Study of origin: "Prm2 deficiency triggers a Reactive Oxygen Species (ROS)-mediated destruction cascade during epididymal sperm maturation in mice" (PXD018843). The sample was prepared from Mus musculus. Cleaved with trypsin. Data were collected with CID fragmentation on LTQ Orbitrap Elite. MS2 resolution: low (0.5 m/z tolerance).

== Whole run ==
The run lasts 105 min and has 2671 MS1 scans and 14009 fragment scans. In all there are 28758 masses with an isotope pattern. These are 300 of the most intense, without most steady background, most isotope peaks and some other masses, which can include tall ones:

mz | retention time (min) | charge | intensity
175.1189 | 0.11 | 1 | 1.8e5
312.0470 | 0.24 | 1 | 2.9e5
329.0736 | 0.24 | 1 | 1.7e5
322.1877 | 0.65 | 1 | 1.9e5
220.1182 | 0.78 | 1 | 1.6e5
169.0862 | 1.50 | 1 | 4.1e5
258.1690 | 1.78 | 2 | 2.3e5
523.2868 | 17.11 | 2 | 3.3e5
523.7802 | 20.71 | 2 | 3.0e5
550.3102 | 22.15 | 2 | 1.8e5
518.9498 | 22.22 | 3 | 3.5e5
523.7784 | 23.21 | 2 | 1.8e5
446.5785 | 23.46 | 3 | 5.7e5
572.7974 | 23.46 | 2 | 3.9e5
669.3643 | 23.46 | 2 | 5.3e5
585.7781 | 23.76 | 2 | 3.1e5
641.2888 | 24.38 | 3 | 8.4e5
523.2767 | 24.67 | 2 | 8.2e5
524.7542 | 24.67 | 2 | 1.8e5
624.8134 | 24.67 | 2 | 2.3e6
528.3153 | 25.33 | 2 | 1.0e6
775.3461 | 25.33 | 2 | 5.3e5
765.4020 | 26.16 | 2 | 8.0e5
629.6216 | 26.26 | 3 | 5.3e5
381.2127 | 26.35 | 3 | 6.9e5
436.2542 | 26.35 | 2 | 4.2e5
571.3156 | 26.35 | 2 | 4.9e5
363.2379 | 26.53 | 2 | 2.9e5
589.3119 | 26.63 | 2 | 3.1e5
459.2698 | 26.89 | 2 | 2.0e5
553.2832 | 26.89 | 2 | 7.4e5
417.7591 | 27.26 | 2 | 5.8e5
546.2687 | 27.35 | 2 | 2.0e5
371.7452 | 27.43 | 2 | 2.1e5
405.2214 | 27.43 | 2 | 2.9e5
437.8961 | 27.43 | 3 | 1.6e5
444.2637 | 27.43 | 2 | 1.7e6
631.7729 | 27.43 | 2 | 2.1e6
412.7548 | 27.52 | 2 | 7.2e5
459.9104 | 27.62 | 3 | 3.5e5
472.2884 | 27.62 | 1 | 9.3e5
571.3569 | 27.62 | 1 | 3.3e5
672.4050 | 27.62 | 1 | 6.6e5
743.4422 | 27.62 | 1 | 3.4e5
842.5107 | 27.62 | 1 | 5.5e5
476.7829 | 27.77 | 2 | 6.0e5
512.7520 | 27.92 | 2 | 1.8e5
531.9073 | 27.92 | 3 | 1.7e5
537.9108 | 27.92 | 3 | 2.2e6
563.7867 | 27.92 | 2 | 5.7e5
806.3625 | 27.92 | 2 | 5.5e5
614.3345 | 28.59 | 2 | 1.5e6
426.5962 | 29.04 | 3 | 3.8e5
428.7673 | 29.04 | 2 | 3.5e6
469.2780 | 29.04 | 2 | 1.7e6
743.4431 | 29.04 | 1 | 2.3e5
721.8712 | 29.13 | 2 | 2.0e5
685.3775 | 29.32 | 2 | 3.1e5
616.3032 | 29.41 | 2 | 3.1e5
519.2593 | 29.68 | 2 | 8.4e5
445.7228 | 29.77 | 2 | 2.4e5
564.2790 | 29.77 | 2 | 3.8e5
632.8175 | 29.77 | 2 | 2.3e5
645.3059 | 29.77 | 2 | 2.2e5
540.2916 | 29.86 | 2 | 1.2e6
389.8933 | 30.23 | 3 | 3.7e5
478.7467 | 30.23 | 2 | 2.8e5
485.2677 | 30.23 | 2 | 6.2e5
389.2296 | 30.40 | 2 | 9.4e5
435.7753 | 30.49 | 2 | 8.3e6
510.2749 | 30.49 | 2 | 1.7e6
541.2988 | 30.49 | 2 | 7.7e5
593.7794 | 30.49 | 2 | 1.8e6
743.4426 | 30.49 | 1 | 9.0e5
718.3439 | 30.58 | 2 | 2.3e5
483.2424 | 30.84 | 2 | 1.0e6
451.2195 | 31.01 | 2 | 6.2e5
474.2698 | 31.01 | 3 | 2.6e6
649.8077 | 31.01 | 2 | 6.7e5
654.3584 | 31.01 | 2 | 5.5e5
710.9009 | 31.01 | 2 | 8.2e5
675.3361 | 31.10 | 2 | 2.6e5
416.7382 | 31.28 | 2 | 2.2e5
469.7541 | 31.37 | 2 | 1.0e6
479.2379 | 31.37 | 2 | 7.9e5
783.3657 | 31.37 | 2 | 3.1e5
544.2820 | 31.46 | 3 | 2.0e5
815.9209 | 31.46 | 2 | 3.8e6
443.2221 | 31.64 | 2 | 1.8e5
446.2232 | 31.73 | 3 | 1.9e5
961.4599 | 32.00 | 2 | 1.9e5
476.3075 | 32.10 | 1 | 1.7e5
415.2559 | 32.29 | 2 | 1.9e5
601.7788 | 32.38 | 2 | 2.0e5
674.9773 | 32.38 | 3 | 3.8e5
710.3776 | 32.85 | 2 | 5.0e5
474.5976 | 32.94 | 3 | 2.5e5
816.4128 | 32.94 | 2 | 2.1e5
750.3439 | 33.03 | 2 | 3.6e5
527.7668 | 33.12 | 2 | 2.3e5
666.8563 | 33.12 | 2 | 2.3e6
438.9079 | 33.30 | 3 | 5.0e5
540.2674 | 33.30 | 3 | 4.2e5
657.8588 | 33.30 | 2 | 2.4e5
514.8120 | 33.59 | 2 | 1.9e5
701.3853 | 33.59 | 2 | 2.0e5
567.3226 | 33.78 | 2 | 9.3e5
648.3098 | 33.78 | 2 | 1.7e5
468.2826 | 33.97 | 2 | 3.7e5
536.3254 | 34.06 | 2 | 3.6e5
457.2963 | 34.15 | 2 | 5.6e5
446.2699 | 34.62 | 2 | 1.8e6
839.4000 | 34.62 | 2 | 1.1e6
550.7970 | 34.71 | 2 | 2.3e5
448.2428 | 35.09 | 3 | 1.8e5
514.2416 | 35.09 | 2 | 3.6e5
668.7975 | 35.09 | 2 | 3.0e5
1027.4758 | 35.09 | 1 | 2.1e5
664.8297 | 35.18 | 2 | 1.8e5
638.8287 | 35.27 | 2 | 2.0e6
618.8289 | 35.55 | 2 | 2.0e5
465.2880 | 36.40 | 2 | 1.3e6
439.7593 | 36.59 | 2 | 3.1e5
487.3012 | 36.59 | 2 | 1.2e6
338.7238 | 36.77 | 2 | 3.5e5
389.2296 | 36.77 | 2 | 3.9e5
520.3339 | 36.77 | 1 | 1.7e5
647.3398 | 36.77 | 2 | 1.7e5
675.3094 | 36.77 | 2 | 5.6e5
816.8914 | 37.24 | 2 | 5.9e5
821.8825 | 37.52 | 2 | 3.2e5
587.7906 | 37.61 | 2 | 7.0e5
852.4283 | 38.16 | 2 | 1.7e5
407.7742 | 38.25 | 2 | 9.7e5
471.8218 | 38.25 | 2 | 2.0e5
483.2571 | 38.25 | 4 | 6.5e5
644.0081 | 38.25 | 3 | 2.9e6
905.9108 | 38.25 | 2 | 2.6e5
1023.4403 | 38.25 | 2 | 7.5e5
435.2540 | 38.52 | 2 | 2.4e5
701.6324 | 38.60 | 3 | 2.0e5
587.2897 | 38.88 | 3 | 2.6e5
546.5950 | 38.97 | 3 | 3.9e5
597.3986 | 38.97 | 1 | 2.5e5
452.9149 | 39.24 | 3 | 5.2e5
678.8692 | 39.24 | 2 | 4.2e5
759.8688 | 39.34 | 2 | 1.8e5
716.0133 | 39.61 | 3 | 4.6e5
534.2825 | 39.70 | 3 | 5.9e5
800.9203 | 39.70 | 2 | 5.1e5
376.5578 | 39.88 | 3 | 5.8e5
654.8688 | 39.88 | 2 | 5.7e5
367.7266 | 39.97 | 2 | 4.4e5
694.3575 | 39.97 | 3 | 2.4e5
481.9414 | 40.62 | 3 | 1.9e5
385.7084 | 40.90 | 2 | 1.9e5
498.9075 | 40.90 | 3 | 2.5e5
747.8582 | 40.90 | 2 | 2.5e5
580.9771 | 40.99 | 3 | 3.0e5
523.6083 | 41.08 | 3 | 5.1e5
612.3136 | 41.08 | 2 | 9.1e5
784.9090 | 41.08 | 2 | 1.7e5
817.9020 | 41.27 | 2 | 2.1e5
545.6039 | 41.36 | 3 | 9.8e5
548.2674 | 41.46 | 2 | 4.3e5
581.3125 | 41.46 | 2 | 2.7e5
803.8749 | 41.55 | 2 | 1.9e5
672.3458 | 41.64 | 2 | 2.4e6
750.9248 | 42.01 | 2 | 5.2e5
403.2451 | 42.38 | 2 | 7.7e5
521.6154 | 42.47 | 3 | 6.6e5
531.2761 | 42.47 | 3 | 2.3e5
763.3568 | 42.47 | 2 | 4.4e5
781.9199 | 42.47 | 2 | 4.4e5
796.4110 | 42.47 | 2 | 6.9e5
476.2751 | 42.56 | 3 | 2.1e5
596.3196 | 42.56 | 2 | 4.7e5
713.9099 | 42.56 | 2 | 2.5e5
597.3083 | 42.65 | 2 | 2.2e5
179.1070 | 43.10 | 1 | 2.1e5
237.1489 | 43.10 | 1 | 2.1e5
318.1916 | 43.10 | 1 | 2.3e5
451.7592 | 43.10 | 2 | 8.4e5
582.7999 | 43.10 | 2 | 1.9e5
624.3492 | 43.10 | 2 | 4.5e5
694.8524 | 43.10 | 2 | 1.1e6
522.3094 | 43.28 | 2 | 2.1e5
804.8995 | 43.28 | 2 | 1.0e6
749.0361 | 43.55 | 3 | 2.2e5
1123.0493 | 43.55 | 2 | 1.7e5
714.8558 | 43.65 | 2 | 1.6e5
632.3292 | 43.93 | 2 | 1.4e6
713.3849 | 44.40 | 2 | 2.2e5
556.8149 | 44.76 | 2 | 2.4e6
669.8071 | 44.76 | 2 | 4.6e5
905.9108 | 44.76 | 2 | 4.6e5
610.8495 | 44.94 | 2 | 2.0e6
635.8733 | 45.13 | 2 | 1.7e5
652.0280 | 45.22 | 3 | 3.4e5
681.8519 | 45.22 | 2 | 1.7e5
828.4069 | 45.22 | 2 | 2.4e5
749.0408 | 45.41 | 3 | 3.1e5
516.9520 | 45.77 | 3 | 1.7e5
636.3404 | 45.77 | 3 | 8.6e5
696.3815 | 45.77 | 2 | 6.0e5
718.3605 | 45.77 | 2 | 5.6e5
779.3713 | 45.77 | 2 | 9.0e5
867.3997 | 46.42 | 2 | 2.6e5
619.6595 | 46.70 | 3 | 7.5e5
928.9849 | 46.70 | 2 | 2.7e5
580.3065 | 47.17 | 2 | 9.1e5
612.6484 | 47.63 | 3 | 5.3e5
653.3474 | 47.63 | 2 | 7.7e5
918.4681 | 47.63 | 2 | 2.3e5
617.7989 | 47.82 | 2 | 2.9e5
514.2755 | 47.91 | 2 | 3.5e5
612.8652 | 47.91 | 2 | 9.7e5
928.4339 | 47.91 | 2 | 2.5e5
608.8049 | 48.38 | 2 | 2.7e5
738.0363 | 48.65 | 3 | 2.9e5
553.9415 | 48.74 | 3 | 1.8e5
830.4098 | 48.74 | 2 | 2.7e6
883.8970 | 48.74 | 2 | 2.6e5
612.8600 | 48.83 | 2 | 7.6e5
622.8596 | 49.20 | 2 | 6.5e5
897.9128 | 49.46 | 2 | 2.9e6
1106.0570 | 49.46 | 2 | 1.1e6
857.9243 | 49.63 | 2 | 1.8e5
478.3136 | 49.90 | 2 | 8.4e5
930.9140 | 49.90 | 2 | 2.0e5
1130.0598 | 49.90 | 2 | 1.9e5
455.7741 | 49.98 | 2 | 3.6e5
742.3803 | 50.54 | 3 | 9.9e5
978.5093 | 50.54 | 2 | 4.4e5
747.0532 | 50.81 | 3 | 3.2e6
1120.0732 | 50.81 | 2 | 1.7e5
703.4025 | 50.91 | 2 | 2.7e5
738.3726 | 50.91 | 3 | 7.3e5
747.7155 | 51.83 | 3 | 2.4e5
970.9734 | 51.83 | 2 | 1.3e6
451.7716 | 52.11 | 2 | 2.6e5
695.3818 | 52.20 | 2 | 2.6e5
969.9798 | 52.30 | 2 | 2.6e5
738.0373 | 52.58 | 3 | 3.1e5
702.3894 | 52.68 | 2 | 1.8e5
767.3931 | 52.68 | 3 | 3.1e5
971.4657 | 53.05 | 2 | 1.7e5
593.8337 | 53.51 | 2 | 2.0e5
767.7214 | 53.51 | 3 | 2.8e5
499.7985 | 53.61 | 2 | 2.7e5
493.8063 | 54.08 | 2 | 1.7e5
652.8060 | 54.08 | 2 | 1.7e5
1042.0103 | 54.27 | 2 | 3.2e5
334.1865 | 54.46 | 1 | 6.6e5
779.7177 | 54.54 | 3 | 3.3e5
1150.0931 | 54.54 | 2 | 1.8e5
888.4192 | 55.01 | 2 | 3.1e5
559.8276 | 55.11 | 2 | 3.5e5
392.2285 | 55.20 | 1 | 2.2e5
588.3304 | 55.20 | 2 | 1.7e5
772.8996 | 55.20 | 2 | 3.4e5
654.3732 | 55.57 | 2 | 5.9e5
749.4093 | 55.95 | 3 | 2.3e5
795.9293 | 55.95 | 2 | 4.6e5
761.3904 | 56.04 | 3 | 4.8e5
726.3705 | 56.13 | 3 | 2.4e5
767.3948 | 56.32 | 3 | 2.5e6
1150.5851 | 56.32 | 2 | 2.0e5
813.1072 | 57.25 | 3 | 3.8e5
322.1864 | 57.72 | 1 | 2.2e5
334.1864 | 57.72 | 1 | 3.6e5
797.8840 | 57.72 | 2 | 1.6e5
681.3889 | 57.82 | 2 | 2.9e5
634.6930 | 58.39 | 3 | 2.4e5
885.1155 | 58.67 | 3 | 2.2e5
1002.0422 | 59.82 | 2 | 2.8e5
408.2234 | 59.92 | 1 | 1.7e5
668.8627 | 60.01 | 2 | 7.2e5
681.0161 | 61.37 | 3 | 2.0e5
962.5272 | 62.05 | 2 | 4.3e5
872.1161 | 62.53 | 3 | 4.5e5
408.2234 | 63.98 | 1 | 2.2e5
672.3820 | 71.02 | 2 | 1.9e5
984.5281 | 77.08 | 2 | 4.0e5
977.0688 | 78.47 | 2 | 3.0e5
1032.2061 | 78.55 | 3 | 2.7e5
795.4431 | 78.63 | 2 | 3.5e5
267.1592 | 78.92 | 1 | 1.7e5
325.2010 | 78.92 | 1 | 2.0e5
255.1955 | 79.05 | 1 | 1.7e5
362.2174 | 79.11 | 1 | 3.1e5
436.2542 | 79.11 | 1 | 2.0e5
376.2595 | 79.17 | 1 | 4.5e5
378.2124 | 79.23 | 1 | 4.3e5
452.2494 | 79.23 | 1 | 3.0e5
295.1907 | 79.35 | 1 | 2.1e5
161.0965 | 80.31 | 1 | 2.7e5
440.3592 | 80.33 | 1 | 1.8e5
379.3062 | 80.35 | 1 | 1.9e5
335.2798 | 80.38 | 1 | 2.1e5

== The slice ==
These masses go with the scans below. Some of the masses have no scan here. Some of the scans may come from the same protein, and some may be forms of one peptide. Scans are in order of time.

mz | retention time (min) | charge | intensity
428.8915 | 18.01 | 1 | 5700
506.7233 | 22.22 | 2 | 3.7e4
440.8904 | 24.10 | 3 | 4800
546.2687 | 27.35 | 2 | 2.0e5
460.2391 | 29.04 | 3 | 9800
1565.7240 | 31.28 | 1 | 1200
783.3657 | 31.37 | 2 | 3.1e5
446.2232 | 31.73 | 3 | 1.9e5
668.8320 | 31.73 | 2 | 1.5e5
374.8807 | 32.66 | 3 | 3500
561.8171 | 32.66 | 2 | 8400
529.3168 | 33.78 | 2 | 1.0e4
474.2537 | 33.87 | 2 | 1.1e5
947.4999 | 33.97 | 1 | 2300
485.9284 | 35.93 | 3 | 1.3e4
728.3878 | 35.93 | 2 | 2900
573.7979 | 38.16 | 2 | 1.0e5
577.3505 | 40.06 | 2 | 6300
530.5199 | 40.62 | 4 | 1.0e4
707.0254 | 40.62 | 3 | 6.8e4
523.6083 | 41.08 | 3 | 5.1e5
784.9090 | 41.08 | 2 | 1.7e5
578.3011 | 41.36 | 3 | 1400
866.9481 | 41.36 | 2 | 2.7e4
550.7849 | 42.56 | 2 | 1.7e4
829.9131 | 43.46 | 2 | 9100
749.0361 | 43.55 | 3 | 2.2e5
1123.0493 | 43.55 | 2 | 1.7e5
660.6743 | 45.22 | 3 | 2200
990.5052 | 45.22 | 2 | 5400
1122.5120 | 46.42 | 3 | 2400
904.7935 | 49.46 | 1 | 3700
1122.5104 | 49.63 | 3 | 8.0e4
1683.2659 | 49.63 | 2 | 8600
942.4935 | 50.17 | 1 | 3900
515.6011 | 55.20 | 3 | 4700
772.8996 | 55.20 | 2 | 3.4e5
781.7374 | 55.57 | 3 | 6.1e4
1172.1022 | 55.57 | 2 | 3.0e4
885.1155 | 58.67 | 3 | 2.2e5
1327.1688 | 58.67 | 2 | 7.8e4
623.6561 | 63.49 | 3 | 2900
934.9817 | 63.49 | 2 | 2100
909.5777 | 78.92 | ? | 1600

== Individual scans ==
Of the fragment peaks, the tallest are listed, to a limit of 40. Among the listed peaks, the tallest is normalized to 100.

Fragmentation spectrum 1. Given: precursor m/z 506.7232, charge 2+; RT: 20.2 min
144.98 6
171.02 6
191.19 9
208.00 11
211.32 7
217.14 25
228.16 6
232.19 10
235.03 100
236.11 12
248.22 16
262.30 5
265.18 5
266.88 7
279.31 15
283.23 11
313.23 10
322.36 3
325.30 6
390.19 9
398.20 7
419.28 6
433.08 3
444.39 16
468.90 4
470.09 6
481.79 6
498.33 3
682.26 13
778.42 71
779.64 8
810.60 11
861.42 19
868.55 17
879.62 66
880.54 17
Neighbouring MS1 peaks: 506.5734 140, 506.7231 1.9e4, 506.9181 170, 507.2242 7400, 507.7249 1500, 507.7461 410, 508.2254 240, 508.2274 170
Match: SGSVHFYTD
Probability: 99%
Source protein: Succinyl-CoA:3-ketoacid coenzyme A transferase 2A, mitochondrial (Oxct2a, Q9JJN4) (or a close relative)
Labelled peaks: b2 (144.98), y2-H2O (217.14), b3 (232.19), y2 (235.03), b4-H2O (313.23), y3 (398.20), y5 (682.26), b7 (778.42), b8-H2O (861.42), y7 (868.55), b8 (879.62), b8 isotope (880.54)

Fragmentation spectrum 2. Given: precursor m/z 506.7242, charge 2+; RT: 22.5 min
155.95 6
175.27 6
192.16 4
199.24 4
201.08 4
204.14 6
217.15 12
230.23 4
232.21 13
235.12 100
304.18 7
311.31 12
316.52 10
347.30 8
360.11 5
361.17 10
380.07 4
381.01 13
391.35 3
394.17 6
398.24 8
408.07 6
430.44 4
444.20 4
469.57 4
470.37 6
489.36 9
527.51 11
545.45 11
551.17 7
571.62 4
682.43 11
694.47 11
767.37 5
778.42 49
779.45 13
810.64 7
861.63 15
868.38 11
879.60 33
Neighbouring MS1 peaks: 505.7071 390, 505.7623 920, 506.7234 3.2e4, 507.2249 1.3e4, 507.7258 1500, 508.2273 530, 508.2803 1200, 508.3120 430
Same precursor as scan 1, but 2 min later. Shared peaks include that scan's b3, b7, b8, y2, y3, y5 and y7.
Match: SGSVHFYTD
Probability: 99%
Source protein: Succinyl-CoA:3-ketoacid coenzyme A transferase 2A, mitochondrial (Oxct2a, Q9JJN4) (or a close relative)
Labelled peaks: a3 (204.14), y2-H2O (217.15), b3 (232.21), y2 (235.12), y6 2+ (391.35), y3 (398.24), y4 (545.45), y5 (682.43), b7 (778.42), b7 isotope (779.45), b8-H2O (861.63), y7 (868.38), b8 (879.60)

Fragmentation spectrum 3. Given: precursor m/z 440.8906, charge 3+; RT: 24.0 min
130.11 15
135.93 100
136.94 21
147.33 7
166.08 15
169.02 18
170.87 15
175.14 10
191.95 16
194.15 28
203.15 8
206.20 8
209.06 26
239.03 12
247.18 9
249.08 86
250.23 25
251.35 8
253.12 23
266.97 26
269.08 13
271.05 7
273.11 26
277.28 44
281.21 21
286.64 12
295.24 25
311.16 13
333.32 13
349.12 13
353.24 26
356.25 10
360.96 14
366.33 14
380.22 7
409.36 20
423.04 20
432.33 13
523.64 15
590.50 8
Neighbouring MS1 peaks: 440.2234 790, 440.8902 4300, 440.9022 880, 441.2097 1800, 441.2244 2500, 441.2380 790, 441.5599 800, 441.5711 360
Match: none found

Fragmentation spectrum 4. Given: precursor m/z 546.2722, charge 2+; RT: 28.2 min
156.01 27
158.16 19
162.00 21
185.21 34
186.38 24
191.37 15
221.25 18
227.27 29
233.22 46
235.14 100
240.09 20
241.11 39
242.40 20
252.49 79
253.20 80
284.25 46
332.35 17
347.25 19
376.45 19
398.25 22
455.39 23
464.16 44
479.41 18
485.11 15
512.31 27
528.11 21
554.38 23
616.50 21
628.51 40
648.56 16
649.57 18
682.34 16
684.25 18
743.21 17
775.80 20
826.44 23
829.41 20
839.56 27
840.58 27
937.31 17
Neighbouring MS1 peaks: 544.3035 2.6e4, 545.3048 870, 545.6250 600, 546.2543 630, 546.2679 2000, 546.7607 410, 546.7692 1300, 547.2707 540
Match: HNLFTPEPH
Probability: 85%
Source protein: Ciliary microtubule inner protein 2A (Cimip2a, Q9D4K5)
Labelled peaks: y1 (156.01), b2-NH3 or y2-H2O (235.14), b2 (252.49), y2 (253.20), b3-H2O (347.25), y4 (479.41), b4 (512.31), b7 (839.56)

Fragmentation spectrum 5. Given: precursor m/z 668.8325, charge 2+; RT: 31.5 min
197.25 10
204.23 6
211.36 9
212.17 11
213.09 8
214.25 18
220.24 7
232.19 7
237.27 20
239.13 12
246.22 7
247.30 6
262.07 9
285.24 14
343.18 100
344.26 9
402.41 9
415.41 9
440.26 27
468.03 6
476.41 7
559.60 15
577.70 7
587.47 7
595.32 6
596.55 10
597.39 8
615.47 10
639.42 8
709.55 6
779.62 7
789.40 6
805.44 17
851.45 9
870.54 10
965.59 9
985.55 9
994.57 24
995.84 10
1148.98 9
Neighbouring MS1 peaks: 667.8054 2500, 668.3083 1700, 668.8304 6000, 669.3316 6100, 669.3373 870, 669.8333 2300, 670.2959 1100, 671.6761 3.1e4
Match: SGSVHFYTDPVK
Probability: 99%
Source protein: Succinyl-CoA:3-ketoacid coenzyme A transferase 2A, mitochondrial (Oxct2a, Q9JJN4) (or a close relative)
Labelled peaks: a3 (204.23), b3-H2O (214.25), b3 (232.19), y2 (246.22), y3 (343.18), y5 (559.60), a6 (587.47), b6 (615.47), a8 or y7-H2O (851.45), b9 (994.57)

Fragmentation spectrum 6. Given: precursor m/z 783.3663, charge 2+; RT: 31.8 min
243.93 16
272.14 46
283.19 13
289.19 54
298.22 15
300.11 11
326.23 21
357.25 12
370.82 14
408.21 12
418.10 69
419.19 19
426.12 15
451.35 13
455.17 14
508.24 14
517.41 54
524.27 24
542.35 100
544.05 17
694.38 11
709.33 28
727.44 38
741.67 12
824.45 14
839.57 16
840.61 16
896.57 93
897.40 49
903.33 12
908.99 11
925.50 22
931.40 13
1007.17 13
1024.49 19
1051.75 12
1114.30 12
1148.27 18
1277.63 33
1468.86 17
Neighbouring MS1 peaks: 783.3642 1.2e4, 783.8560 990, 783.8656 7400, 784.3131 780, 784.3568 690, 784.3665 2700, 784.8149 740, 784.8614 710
Match: [Gln->pyro-Glu]-QDVDTQGPPQVENR
Probability: 99%
Source protein: Ciliary microtubule inner protein 2A (Cimip2a, Q9D4K5)
Labelled peaks: y2 (289.19), a3 (298.22), b3 (326.23), y3 (418.10), y3 isotope (419.19), y4 (517.41), b5-H2O (524.27), b5 (542.35), b7-H2O (709.33), b7 (727.44), b8 (824.45), y7 (839.57), y8 (896.57), y8 isotope (897.40), y9 (1024.49), b12 (1277.63)

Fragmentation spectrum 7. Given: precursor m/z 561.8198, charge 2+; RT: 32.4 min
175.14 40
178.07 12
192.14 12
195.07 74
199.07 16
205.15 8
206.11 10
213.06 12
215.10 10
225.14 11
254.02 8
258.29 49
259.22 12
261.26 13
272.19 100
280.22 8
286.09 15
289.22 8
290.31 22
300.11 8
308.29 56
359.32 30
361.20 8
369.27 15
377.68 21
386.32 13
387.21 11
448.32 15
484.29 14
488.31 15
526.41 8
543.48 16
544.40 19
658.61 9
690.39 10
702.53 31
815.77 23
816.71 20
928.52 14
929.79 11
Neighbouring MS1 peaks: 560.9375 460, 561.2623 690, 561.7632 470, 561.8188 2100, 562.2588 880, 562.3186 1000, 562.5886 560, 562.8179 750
Match: GHLITLSEPR
Probability: 99%
Source protein: Succinyl-CoA:3-ketoacid coenzyme A transferase 2A, mitochondrial (Oxct2a, Q9JJN4) (or a close relative)
Labelled peaks: y1 (175.14), b2 (195.07), y2-H2O (254.02), y2 (272.19), a3 (280.22), b3-H2O (290.31), b3 (308.29), y4 (488.31), y6 (702.53), y8 (928.52)

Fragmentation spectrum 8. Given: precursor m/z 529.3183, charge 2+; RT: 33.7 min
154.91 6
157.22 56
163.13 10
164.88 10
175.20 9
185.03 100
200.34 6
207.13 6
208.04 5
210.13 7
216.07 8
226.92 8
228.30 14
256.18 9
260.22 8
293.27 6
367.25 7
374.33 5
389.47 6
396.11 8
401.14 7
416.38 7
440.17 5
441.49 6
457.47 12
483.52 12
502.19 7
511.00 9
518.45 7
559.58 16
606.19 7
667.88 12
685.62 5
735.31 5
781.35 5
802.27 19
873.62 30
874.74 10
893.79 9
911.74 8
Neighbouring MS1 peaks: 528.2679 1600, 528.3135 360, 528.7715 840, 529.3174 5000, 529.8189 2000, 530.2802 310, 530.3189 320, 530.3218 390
Match: IAANESVLLK
Probability: 99%
Source protein: Mannose-6-phosphate isomerase (Mpi, Q924M7)
Labelled peaks: a2 (157.22), b2 (185.03), a3 (228.30), b3 (256.18), y2 (260.22), y5 (559.58), b7 (685.62), b8-NH3 (781.35), y7 (802.27), y8 (873.62), y8 isotope (874.74), b9 (911.74)

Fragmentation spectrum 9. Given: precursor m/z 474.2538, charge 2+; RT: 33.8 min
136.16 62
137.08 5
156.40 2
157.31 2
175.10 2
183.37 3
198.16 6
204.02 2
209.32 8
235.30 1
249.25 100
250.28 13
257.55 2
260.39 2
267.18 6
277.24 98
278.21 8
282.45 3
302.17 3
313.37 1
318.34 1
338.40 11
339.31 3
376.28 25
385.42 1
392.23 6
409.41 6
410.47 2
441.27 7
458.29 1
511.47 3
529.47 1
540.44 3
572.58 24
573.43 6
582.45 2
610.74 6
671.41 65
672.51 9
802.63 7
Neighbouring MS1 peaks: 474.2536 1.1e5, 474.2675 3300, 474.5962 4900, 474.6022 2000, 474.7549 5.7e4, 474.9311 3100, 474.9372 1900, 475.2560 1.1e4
Match: YIVYAYR
Probability: 99%
Source protein: Zona pellucida-binding protein 1 (Zpbp, Q62522)
Labelled peaks: y1 (175.10), a2 (249.25), b2 (277.24), y2 (338.40), b3 (376.28), y3 (409.41), y3 isotope (410.47), a4 (511.47), y4 (572.58), y4 isotope (573.43), a5 (582.45), y5 (671.41), y5 isotope (672.51)

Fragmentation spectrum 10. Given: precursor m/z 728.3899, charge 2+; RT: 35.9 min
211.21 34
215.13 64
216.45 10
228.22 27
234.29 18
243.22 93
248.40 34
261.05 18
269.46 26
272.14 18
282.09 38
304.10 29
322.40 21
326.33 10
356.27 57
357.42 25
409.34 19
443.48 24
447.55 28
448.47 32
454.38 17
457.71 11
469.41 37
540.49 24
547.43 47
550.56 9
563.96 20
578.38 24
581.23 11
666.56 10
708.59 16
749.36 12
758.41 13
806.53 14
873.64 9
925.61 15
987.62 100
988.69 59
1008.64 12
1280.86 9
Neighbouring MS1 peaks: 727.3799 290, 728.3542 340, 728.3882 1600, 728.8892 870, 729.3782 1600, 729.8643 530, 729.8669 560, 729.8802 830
Match: LEIIHGTEDLSTK
Probability: 90%
Source protein: Serine protease 52 (Prss52, Q9D9M0)
Labelled peaks: a2 (215.13), b2 (243.22), y2 (248.40), b3 (356.27), b8 2+ (447.55), y4 (448.47), b4 (469.41), a5 (578.38), y9 (987.62), y9 isotope (988.69), b9 (1008.64)

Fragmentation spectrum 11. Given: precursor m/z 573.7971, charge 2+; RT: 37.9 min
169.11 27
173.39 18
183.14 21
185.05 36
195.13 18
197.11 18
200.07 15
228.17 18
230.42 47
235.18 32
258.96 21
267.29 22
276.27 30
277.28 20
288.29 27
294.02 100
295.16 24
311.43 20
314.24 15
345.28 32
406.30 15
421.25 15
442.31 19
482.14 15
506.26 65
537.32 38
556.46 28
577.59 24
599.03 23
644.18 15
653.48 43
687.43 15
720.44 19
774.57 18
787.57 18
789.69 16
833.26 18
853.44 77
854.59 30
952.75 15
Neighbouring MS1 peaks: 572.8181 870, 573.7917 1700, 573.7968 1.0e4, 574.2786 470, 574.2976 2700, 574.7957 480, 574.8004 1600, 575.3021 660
Match: PPVPDFTVM[Oxidation]K
Probability: 90%
Source protein: Mannose-6-phosphate isomerase (Mpi, Q924M7)
Labelled peaks: b2 (195.13), y2-H2O or b3-H2O (276.27), y2 or b3 (294.02), b5 (506.26), b6 (653.48), y7 (853.44), y7 isotope (854.59)

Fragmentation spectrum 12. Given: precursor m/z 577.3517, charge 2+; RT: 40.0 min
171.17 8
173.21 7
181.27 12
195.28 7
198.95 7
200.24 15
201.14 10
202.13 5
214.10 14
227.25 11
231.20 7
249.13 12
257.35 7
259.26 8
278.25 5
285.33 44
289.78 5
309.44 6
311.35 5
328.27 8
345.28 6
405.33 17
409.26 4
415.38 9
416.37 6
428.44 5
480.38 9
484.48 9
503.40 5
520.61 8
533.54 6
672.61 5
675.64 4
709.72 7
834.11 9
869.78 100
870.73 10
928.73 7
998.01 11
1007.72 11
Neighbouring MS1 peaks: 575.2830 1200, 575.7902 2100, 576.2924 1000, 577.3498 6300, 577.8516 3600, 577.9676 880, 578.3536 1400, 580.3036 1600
Match: GVQPTILQAVK
Probability: 80%
Source protein: Serine protease 52 (Prss52, Q9D9M0), if the peptide is right
Labelled peaks: a3 (257.35), b3 (285.33), y4-NH3 (428.44), b7 (709.72), y8 (869.78), y8 isotope (870.73), y9 (998.01), b10 (1007.72)

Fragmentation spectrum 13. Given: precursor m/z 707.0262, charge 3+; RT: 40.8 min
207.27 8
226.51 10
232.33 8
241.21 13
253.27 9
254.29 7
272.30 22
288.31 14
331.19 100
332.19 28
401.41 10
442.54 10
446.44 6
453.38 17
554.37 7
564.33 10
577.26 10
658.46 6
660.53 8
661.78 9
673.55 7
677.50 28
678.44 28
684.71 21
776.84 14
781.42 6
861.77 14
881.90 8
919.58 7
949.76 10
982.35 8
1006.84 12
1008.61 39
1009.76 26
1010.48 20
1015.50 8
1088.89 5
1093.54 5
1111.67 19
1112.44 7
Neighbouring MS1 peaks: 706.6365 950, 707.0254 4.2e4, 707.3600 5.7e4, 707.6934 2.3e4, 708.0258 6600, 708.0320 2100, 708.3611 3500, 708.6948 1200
Match: RDEYLPPHPPQETLDVGR
Probability: 99%
Source protein: Ciliary microtubule inner protein 2A (Cimip2a, Q9D4K5)
Labelled peaks: y2 (232.33), b2 (272.30), y3 (331.19), b3 (401.41), y4 (446.44), b4 (564.33), y6 (660.53), y12 2+ (673.55), b5 (677.50), y17 2+ (982.35), b8 (1008.61), b8 isotope (1009.76), y10-H2O (1093.54), y10 (1111.67)

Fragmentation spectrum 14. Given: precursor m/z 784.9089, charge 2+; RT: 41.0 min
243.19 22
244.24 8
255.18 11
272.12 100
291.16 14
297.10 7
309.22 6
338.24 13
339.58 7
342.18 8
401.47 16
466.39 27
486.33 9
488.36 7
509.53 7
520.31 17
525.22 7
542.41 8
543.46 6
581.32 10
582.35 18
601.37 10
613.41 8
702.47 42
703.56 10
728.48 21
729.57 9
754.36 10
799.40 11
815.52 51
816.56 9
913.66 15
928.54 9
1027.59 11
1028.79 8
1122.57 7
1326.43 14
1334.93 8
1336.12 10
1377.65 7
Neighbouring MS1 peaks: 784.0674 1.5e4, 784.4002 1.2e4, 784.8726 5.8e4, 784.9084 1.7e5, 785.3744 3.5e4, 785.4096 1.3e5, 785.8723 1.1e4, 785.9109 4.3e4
Compared with scan 7, the neutral mass is about 446.18 Da heavier. Shared peaks include that scan's y2, y4, y6 and y8. Moved by the same mass: scan 7's b3 to 754.36 (b7 here).
Match: YAPDGHLITLSEPR
Probability: 99%
Source protein: Succinyl-CoA:3-ketoacid coenzyme A transferase 2A, mitochondrial (Oxct2a, Q9JJN4) (or a close relative)
Labelled peaks: y2-NH3 (255.18), y2 (272.12), b5-H2O (486.33), y4 (488.36), y5 (601.37), a6 (613.41), y6 (702.47), b7 (754.36), y7 (815.52), y7 isotope (816.56), y8 (928.54), y10 (1122.57), y12 (1334.93), b13-NH3 (1377.65)

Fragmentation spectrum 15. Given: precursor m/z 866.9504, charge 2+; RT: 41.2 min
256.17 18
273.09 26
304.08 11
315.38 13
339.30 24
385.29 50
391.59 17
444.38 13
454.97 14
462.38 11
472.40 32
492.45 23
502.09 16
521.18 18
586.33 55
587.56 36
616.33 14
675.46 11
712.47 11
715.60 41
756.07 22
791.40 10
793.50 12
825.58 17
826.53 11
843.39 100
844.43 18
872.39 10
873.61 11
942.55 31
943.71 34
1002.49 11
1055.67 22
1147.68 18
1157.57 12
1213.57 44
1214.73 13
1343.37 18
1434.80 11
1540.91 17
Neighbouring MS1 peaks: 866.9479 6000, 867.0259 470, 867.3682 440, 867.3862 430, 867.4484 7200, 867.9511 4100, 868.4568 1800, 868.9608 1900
Match: TPTGYGTLVQEGGSPIR
Probability: 99%
Source protein: Succinyl-CoA:3-ketoacid coenzyme A transferase 2A, mitochondrial (Oxct2a, Q9JJN4) (or a close relative)
Labelled peaks: b4-H2O (339.30), y3 (385.29), y4 (472.40), a5 (492.45), b5-H2O (502.09), y6 (586.33), y7 (715.60), b8 (791.40), y8-H2O (825.58), y8-H2O isotope (826.53), y8 (843.39), y8 isotope (844.43), b9-H2O (872.39), y9 (942.55), y10 (1055.67), b11 (1147.68), y12 (1213.57), y12 isotope (1214.73), b16-H2O (1540.91)

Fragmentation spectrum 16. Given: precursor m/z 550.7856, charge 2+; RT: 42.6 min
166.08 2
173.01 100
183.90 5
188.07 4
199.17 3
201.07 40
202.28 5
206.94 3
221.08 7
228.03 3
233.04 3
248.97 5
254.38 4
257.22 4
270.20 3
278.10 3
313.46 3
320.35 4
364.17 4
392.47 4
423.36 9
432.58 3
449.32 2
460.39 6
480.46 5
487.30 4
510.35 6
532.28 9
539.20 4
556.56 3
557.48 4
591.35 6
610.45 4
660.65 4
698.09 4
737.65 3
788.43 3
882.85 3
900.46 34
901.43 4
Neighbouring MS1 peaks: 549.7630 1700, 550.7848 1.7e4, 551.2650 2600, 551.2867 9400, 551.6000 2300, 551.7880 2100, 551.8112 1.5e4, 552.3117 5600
Match: SIYNISFEK
Probability: 90%
Source protein: Zona pellucida-binding protein 1 (Zpbp, Q62522)
Labelled peaks: a2 (173.01), b2 (201.07), b3 (364.17), y3 (423.36), b4-H2O (460.39), y4 (510.35), b5 (591.35), y7 (900.46), y7 isotope (901.43)

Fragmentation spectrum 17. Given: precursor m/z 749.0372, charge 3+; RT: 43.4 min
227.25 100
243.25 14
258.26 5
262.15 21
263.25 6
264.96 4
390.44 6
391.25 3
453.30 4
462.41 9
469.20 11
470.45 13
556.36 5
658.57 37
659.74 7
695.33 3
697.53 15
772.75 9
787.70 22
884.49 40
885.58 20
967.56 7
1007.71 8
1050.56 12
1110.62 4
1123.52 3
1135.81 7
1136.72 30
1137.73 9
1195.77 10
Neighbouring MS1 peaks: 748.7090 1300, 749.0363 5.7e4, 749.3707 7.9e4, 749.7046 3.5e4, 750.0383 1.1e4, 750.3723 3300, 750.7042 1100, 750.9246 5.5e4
Match: LPTEPEPELEPEPEPVAESR
Probability: 90%
Source protein: Sperm equatorial segment protein 1 (Spesp1, Q9D5A0)
Labelled peaks: y2 (262.15), y4 (462.41), y6 (658.57), y6 isotope (659.74), y7 (787.70), y8 (884.49), y8 isotope (885.58), y17 2+ (967.56), y10 (1110.62), b10 (1135.81)

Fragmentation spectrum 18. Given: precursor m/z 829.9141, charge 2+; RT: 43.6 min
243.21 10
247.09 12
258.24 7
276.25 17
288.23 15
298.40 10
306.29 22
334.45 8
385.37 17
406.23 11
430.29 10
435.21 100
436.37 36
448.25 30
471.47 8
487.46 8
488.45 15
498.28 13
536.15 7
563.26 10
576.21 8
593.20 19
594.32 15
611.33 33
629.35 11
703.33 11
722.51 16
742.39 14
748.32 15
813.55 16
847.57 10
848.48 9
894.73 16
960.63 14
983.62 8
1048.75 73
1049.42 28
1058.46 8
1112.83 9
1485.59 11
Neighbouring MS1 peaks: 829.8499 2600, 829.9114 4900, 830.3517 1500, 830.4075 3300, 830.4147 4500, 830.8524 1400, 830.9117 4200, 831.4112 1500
Match: GFTAAYPTQSSIPYR
Probability: 90%
Source protein: O(6)-methylguanine-induced apoptosis 2 (Stpg1, Q9D2F5)
Labelled peaks: b3-H2O (288.23), b3 (306.29), b5-H2O (430.29), y3 (435.21), y3 isotope (436.37), b5 (448.25), b6-H2O (593.20), b6 (611.33), y6 (722.51), y9 (1048.75)

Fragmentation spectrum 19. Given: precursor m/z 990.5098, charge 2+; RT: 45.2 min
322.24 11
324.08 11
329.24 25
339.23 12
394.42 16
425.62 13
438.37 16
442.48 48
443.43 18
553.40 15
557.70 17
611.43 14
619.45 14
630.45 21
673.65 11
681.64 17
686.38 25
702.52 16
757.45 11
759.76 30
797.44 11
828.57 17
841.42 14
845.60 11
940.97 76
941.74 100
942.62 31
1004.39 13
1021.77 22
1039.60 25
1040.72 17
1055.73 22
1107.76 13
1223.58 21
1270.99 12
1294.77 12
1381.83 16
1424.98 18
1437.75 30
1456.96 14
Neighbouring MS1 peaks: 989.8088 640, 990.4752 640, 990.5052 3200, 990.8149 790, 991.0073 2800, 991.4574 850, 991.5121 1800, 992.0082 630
Match: VPQLSGQSEIPSAEDLPGR
Probability: 99%
Source protein: Sperm equatorial segment protein 1 (Spesp1, Q9D5A0)
Labelled peaks: y3 (329.24), b4 (438.37), y4 (442.48), y4 isotope (443.43), y6 (686.38), y7 (757.45), b8 (797.44), y16 2+ (828.57), y18 2+ (940.97), y9 (941.74), y9 isotope (942.62), b10 (1039.60), b10 isotope (1040.72), b12 (1223.58), b13 (1294.77), y14-H2O (1437.75)

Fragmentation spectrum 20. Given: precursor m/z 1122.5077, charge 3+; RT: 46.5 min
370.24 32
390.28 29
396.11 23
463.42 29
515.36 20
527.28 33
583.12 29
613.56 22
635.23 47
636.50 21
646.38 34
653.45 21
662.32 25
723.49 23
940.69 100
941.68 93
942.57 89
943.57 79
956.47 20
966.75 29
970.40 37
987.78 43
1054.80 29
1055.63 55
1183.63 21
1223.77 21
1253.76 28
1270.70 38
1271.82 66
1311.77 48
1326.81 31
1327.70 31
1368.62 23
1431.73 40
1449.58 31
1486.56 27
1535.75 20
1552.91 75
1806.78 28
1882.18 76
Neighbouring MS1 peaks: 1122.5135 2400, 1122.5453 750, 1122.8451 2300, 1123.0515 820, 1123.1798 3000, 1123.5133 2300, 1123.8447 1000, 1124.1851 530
Match: TTSTM[Oxidation]DVSTDSEDVPQLSGQSEIPSAEDLPGR
Probability: 90%
Source protein: Sperm equatorial segment protein 1 (Spesp1, Q9D5A0)
Labelled peaks: b6 (653.45), b9 (940.69), y10 (1054.80), b10 (1055.63), y11 (1183.63), b12-H2O or y12-NH3 (1253.76), y12 (1270.70), b12 (1271.82), b13-H2O (1368.62)

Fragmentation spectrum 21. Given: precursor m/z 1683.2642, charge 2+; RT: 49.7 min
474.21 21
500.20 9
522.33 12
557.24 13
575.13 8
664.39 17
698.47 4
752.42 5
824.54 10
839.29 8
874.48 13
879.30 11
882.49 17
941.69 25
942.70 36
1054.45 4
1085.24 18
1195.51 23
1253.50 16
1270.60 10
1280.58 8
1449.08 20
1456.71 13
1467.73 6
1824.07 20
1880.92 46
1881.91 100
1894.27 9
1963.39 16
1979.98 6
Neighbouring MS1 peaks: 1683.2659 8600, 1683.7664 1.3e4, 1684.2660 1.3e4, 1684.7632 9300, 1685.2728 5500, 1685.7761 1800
Match: TTSTM[Oxidation]DVSTDSEDVPQLSGQSEIPSAEDLPGR
Probability: 90%
Source protein: Sperm equatorial segment protein 1 (Spesp1, Q9D5A0)
Labelled peaks: y5 (557.24), b7 (752.42), b8 (839.29), y10 (1054.45), b12-H2O (1253.50), y12 (1270.60), b14-H2O (1467.73), y18 (1880.92), y19 (1979.98)

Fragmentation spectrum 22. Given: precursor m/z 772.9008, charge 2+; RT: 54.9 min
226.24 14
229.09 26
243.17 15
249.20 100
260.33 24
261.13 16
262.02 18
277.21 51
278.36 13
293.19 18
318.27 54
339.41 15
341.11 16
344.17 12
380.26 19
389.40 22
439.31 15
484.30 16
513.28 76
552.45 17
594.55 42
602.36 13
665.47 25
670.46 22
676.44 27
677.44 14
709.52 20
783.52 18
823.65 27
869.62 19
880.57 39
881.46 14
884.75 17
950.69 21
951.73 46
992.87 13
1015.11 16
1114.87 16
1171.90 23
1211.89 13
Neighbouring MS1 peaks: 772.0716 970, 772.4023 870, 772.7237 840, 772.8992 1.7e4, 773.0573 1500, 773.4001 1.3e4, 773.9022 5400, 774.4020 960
Match: YIPGYAGFYPQLR
Probability: 99%
Source protein: Ciliary microtubule inner protein 2A (Cimip2a, Q9D4K5)
Labelled peaks: a2 (249.20), b2 (277.21), y4 (513.28), b5 (594.55), b6 (665.47), y5 (676.44), y5 isotope (677.44), y6 (823.65), b8 (869.62), y7 (880.57), y7 isotope (881.46), y8 (951.73), y9 (1114.87), y10 (1171.90)

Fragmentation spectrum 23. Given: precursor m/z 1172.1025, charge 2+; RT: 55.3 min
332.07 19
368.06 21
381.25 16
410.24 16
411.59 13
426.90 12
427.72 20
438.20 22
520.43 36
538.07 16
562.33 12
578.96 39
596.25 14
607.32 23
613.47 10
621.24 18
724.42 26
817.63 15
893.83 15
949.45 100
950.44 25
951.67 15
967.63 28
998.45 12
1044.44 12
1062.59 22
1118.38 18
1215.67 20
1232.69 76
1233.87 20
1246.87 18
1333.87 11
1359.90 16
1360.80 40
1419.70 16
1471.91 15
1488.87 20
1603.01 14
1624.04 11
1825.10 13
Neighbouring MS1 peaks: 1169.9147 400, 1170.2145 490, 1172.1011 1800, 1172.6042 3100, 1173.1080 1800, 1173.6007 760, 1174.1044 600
Match: ISNINAEIQQGLLGGNNSPEFK
Probability: 90%
Source protein: Sperm equatorial segment protein 1 (Spesp1, Q9D5A0)
Labelled peaks: b4-H2O (410.24), y4 (520.43), b6-NH3 (596.25), y5 (607.32), b6 (613.47), b7-H2O (724.42), y9 (949.45), y9 isotope (950.44), y10-H2O (1044.44), y10 (1062.59), y12-NH3 (1215.67), y12 (1232.69), y12 isotope (1233.87), y13 (1360.80), y14-NH3 (1471.91), y14 (1488.87)

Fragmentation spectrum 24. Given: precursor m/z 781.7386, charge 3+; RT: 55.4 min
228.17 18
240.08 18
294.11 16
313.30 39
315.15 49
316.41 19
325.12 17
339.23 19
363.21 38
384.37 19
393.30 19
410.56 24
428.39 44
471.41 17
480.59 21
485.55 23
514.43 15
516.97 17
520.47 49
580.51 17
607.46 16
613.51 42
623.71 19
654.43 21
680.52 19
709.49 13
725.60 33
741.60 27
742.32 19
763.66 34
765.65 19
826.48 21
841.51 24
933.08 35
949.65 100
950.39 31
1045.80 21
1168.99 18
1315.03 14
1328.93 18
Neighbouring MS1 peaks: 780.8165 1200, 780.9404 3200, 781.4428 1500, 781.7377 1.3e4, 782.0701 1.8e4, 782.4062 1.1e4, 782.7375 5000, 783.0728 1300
The same neutral mass as scan 23, at another charge and at about the same time. Recurring here: scan 23's b6, y4, y5 and y9.
Match: ISNINAEIQQGLLGGNNSPEFK
Probability: 90%
Source protein: Sperm equatorial segment protein 1 (Spesp1, Q9D5A0)
Labelled peaks: y2 (294.11), b3 (315.15), b4 (428.39), a5 (514.43), y4 (520.47), y5 (607.46), b6 (613.51), b7 (742.32), y9 (949.65)

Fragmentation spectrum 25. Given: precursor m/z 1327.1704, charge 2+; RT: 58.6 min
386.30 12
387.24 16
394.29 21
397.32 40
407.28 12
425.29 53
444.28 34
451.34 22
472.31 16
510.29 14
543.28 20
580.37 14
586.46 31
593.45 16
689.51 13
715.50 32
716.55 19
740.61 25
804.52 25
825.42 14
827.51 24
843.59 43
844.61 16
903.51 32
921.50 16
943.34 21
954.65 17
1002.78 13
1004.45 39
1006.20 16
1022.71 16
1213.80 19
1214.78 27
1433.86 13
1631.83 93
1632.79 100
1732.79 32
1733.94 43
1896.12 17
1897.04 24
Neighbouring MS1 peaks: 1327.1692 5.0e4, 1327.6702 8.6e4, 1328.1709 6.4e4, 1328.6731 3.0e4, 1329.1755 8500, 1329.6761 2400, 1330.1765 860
Relative to scan 15, the neutral mass is about 920.44 Da heavier. Recurring here: that scan's y4, y6, y7, y8 and y12.
Match: AGGTGVPAFYTPTGYGTLVQEGGSPIR
Probability: 90%
Source protein: Succinyl-CoA:3-ketoacid coenzyme A transferase 2A, mitochondrial (Oxct2a, Q9JJN4)
Labelled peaks: b6-H2O (425.29), y4 (472.31), y6 (586.46), b8-H2O (593.45), y7 (715.50), y7 isotope (716.55), b9-H2O (740.61), y8 (843.59), y8 isotope (844.61), b10-H2O (903.51), b10 (921.50), b11-H2O (1004.45), b11 (1022.71), y12 (1213.80), y14 (1433.86), y16 (1631.83), y16 isotope (1632.79), y18 (1896.12), y18 isotope (1897.04)

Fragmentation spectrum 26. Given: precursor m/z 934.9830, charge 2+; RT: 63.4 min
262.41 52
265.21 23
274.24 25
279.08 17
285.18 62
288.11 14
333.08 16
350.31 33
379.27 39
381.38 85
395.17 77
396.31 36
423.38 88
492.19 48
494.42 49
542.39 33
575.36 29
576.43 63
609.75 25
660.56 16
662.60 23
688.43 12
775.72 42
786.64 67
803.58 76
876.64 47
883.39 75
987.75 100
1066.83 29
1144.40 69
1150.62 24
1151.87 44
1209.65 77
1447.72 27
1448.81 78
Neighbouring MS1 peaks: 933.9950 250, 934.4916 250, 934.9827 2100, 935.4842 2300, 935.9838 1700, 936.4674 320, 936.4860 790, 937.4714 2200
Match: DLGHPGLLLAYGEEAWK
Probability: 90%
Source protein: Ciliary microtubule inner protein 2A (Cimip2a, Q9D4K5)
Labelled peaks: y2 (333.08), b4 (423.38), b10 2+ (494.42), y5 or a7 (662.60), b8 (803.58), b10 (987.75), y9 (1066.83), b11 (1150.62), b14-H2O (1447.72)

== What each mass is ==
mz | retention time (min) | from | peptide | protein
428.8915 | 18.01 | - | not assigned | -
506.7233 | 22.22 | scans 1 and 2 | SGSVHFYTD | Oxct2a (or a close relative)
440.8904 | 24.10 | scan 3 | not assigned | -
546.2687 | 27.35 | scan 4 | HNLFTPEPH | Cimip2a
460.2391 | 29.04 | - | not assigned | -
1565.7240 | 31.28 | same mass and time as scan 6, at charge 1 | [Gln->pyro-Glu]-QDVDTQGPPQVENR | Cimip2a
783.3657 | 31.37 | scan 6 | [Gln->pyro-Glu]-QDVDTQGPPQVENR | Cimip2a
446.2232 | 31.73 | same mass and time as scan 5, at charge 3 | SGSVHFYTDPVK | Oxct2a (or a close relative)
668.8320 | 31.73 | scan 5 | SGSVHFYTDPVK | Oxct2a (or a close relative)
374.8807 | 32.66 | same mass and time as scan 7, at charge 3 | GHLITLSEPR | Oxct2a (or a close relative)
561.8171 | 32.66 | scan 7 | GHLITLSEPR | Oxct2a (or a close relative)
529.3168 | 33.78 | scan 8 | IAANESVLLK | Mpi
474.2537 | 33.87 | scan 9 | YIVYAYR | Zpbp
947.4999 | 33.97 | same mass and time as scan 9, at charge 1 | YIVYAYR | Zpbp
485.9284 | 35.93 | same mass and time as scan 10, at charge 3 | LEIIHGTEDLSTK | Prss52
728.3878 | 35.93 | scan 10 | LEIIHGTEDLSTK | Prss52
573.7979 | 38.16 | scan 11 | PPVPDFTVM[Oxidation]K | Mpi
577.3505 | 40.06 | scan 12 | GVQPTILQAVK (uncertain) | Prss52, if the peptide is right
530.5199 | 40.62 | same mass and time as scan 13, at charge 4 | RDEYLPPHPPQETLDVGR | Cimip2a
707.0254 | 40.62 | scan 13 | RDEYLPPHPPQETLDVGR | Cimip2a
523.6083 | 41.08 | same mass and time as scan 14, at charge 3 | YAPDGHLITLSEPR | Oxct2a (or a close relative)
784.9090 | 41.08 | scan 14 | YAPDGHLITLSEPR | Oxct2a (or a close relative)
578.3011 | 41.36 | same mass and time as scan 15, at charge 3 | TPTGYGTLVQEGGSPIR | Oxct2a (or a close relative)
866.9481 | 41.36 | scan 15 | TPTGYGTLVQEGGSPIR | Oxct2a (or a close relative)
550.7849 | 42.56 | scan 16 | SIYNISFEK | Zpbp
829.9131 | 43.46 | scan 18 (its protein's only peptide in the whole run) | GFTAAYPTQSSIPYR | Stpg1 (rests on one peptide)
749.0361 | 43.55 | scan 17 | LPTEPEPELEPEPEPVAESR | Spesp1
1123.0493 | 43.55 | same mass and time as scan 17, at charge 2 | LPTEPEPELEPEPEPVAESR | Spesp1
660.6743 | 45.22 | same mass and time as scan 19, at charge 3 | VPQLSGQSEIPSAEDLPGR | Spesp1
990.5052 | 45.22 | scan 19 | VPQLSGQSEIPSAEDLPGR | Spesp1
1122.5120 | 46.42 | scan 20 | TTSTM[Oxidation]DVSTDSEDVPQLSGQSEIPSAEDLPGR | Spesp1
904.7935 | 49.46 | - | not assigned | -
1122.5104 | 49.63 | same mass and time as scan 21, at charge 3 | TTSTM[Oxidation]DVSTDSEDVPQLSGQSEIPSAEDLPGR | Spesp1
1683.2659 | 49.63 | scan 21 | TTSTM[Oxidation]DVSTDSEDVPQLSGQSEIPSAEDLPGR | Spesp1
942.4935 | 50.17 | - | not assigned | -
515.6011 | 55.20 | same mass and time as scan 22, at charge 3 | YIPGYAGFYPQLR | Cimip2a
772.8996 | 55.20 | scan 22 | YIPGYAGFYPQLR | Cimip2a
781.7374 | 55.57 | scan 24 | ISNINAEIQQGLLGGNNSPEFK | Spesp1
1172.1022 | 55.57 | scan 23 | ISNINAEIQQGLLGGNNSPEFK | Spesp1
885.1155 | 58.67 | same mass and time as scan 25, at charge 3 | AGGTGVPAFYTPTGYGTLVQEGGSPIR | Oxct2a
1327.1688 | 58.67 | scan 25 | AGGTGVPAFYTPTGYGTLVQEGGSPIR | Oxct2a
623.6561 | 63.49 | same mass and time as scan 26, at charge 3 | DLGHPGLLLAYGEEAWK | Cimip2a
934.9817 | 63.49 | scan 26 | DLGHPGLLLAYGEEAWK | Cimip2a
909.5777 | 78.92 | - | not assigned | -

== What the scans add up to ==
- Scans 1, 2, 5, 7, 14, 15 and 25: 6 peptides of Succinyl-CoA:3-ketoacid coenzyme A transferase 2A, mitochondrial (Oxct2a, Q9JJN4). These scans cover residues 37-48 and 147-187 of its 520 residues. 5 of the peptides could also come from a close relative.
- Scans 4, 6, 13, 22 and 26: 5 peptides of Ciliary microtubule inner protein 2A (Cimip2a, Q9D4K5). These scans cover residues 7-28, 107-120, 147-163 and 183-200 of its 319 residues.
- Scans 8 and 11: 2 peptides of Mannose-6-phosphate isomerase (Mpi, Q924M7). These scans cover residues 340-349 and 398-407 of its 423 residues.
- Scans 9 and 16: 2 peptides of Zona pellucida-binding protein 1 (Zpbp, Q62522). These scans cover residues 158-164 and 183-191 of its 350 residues.
- Scans 17, 19, 20, 21, 23 and 24: 4 peptides of Sperm equatorial segment protein 1 (Spesp1, Q9D5A0). These scans cover residues 153-172, 218-249 and 263-284 of its 399 residues.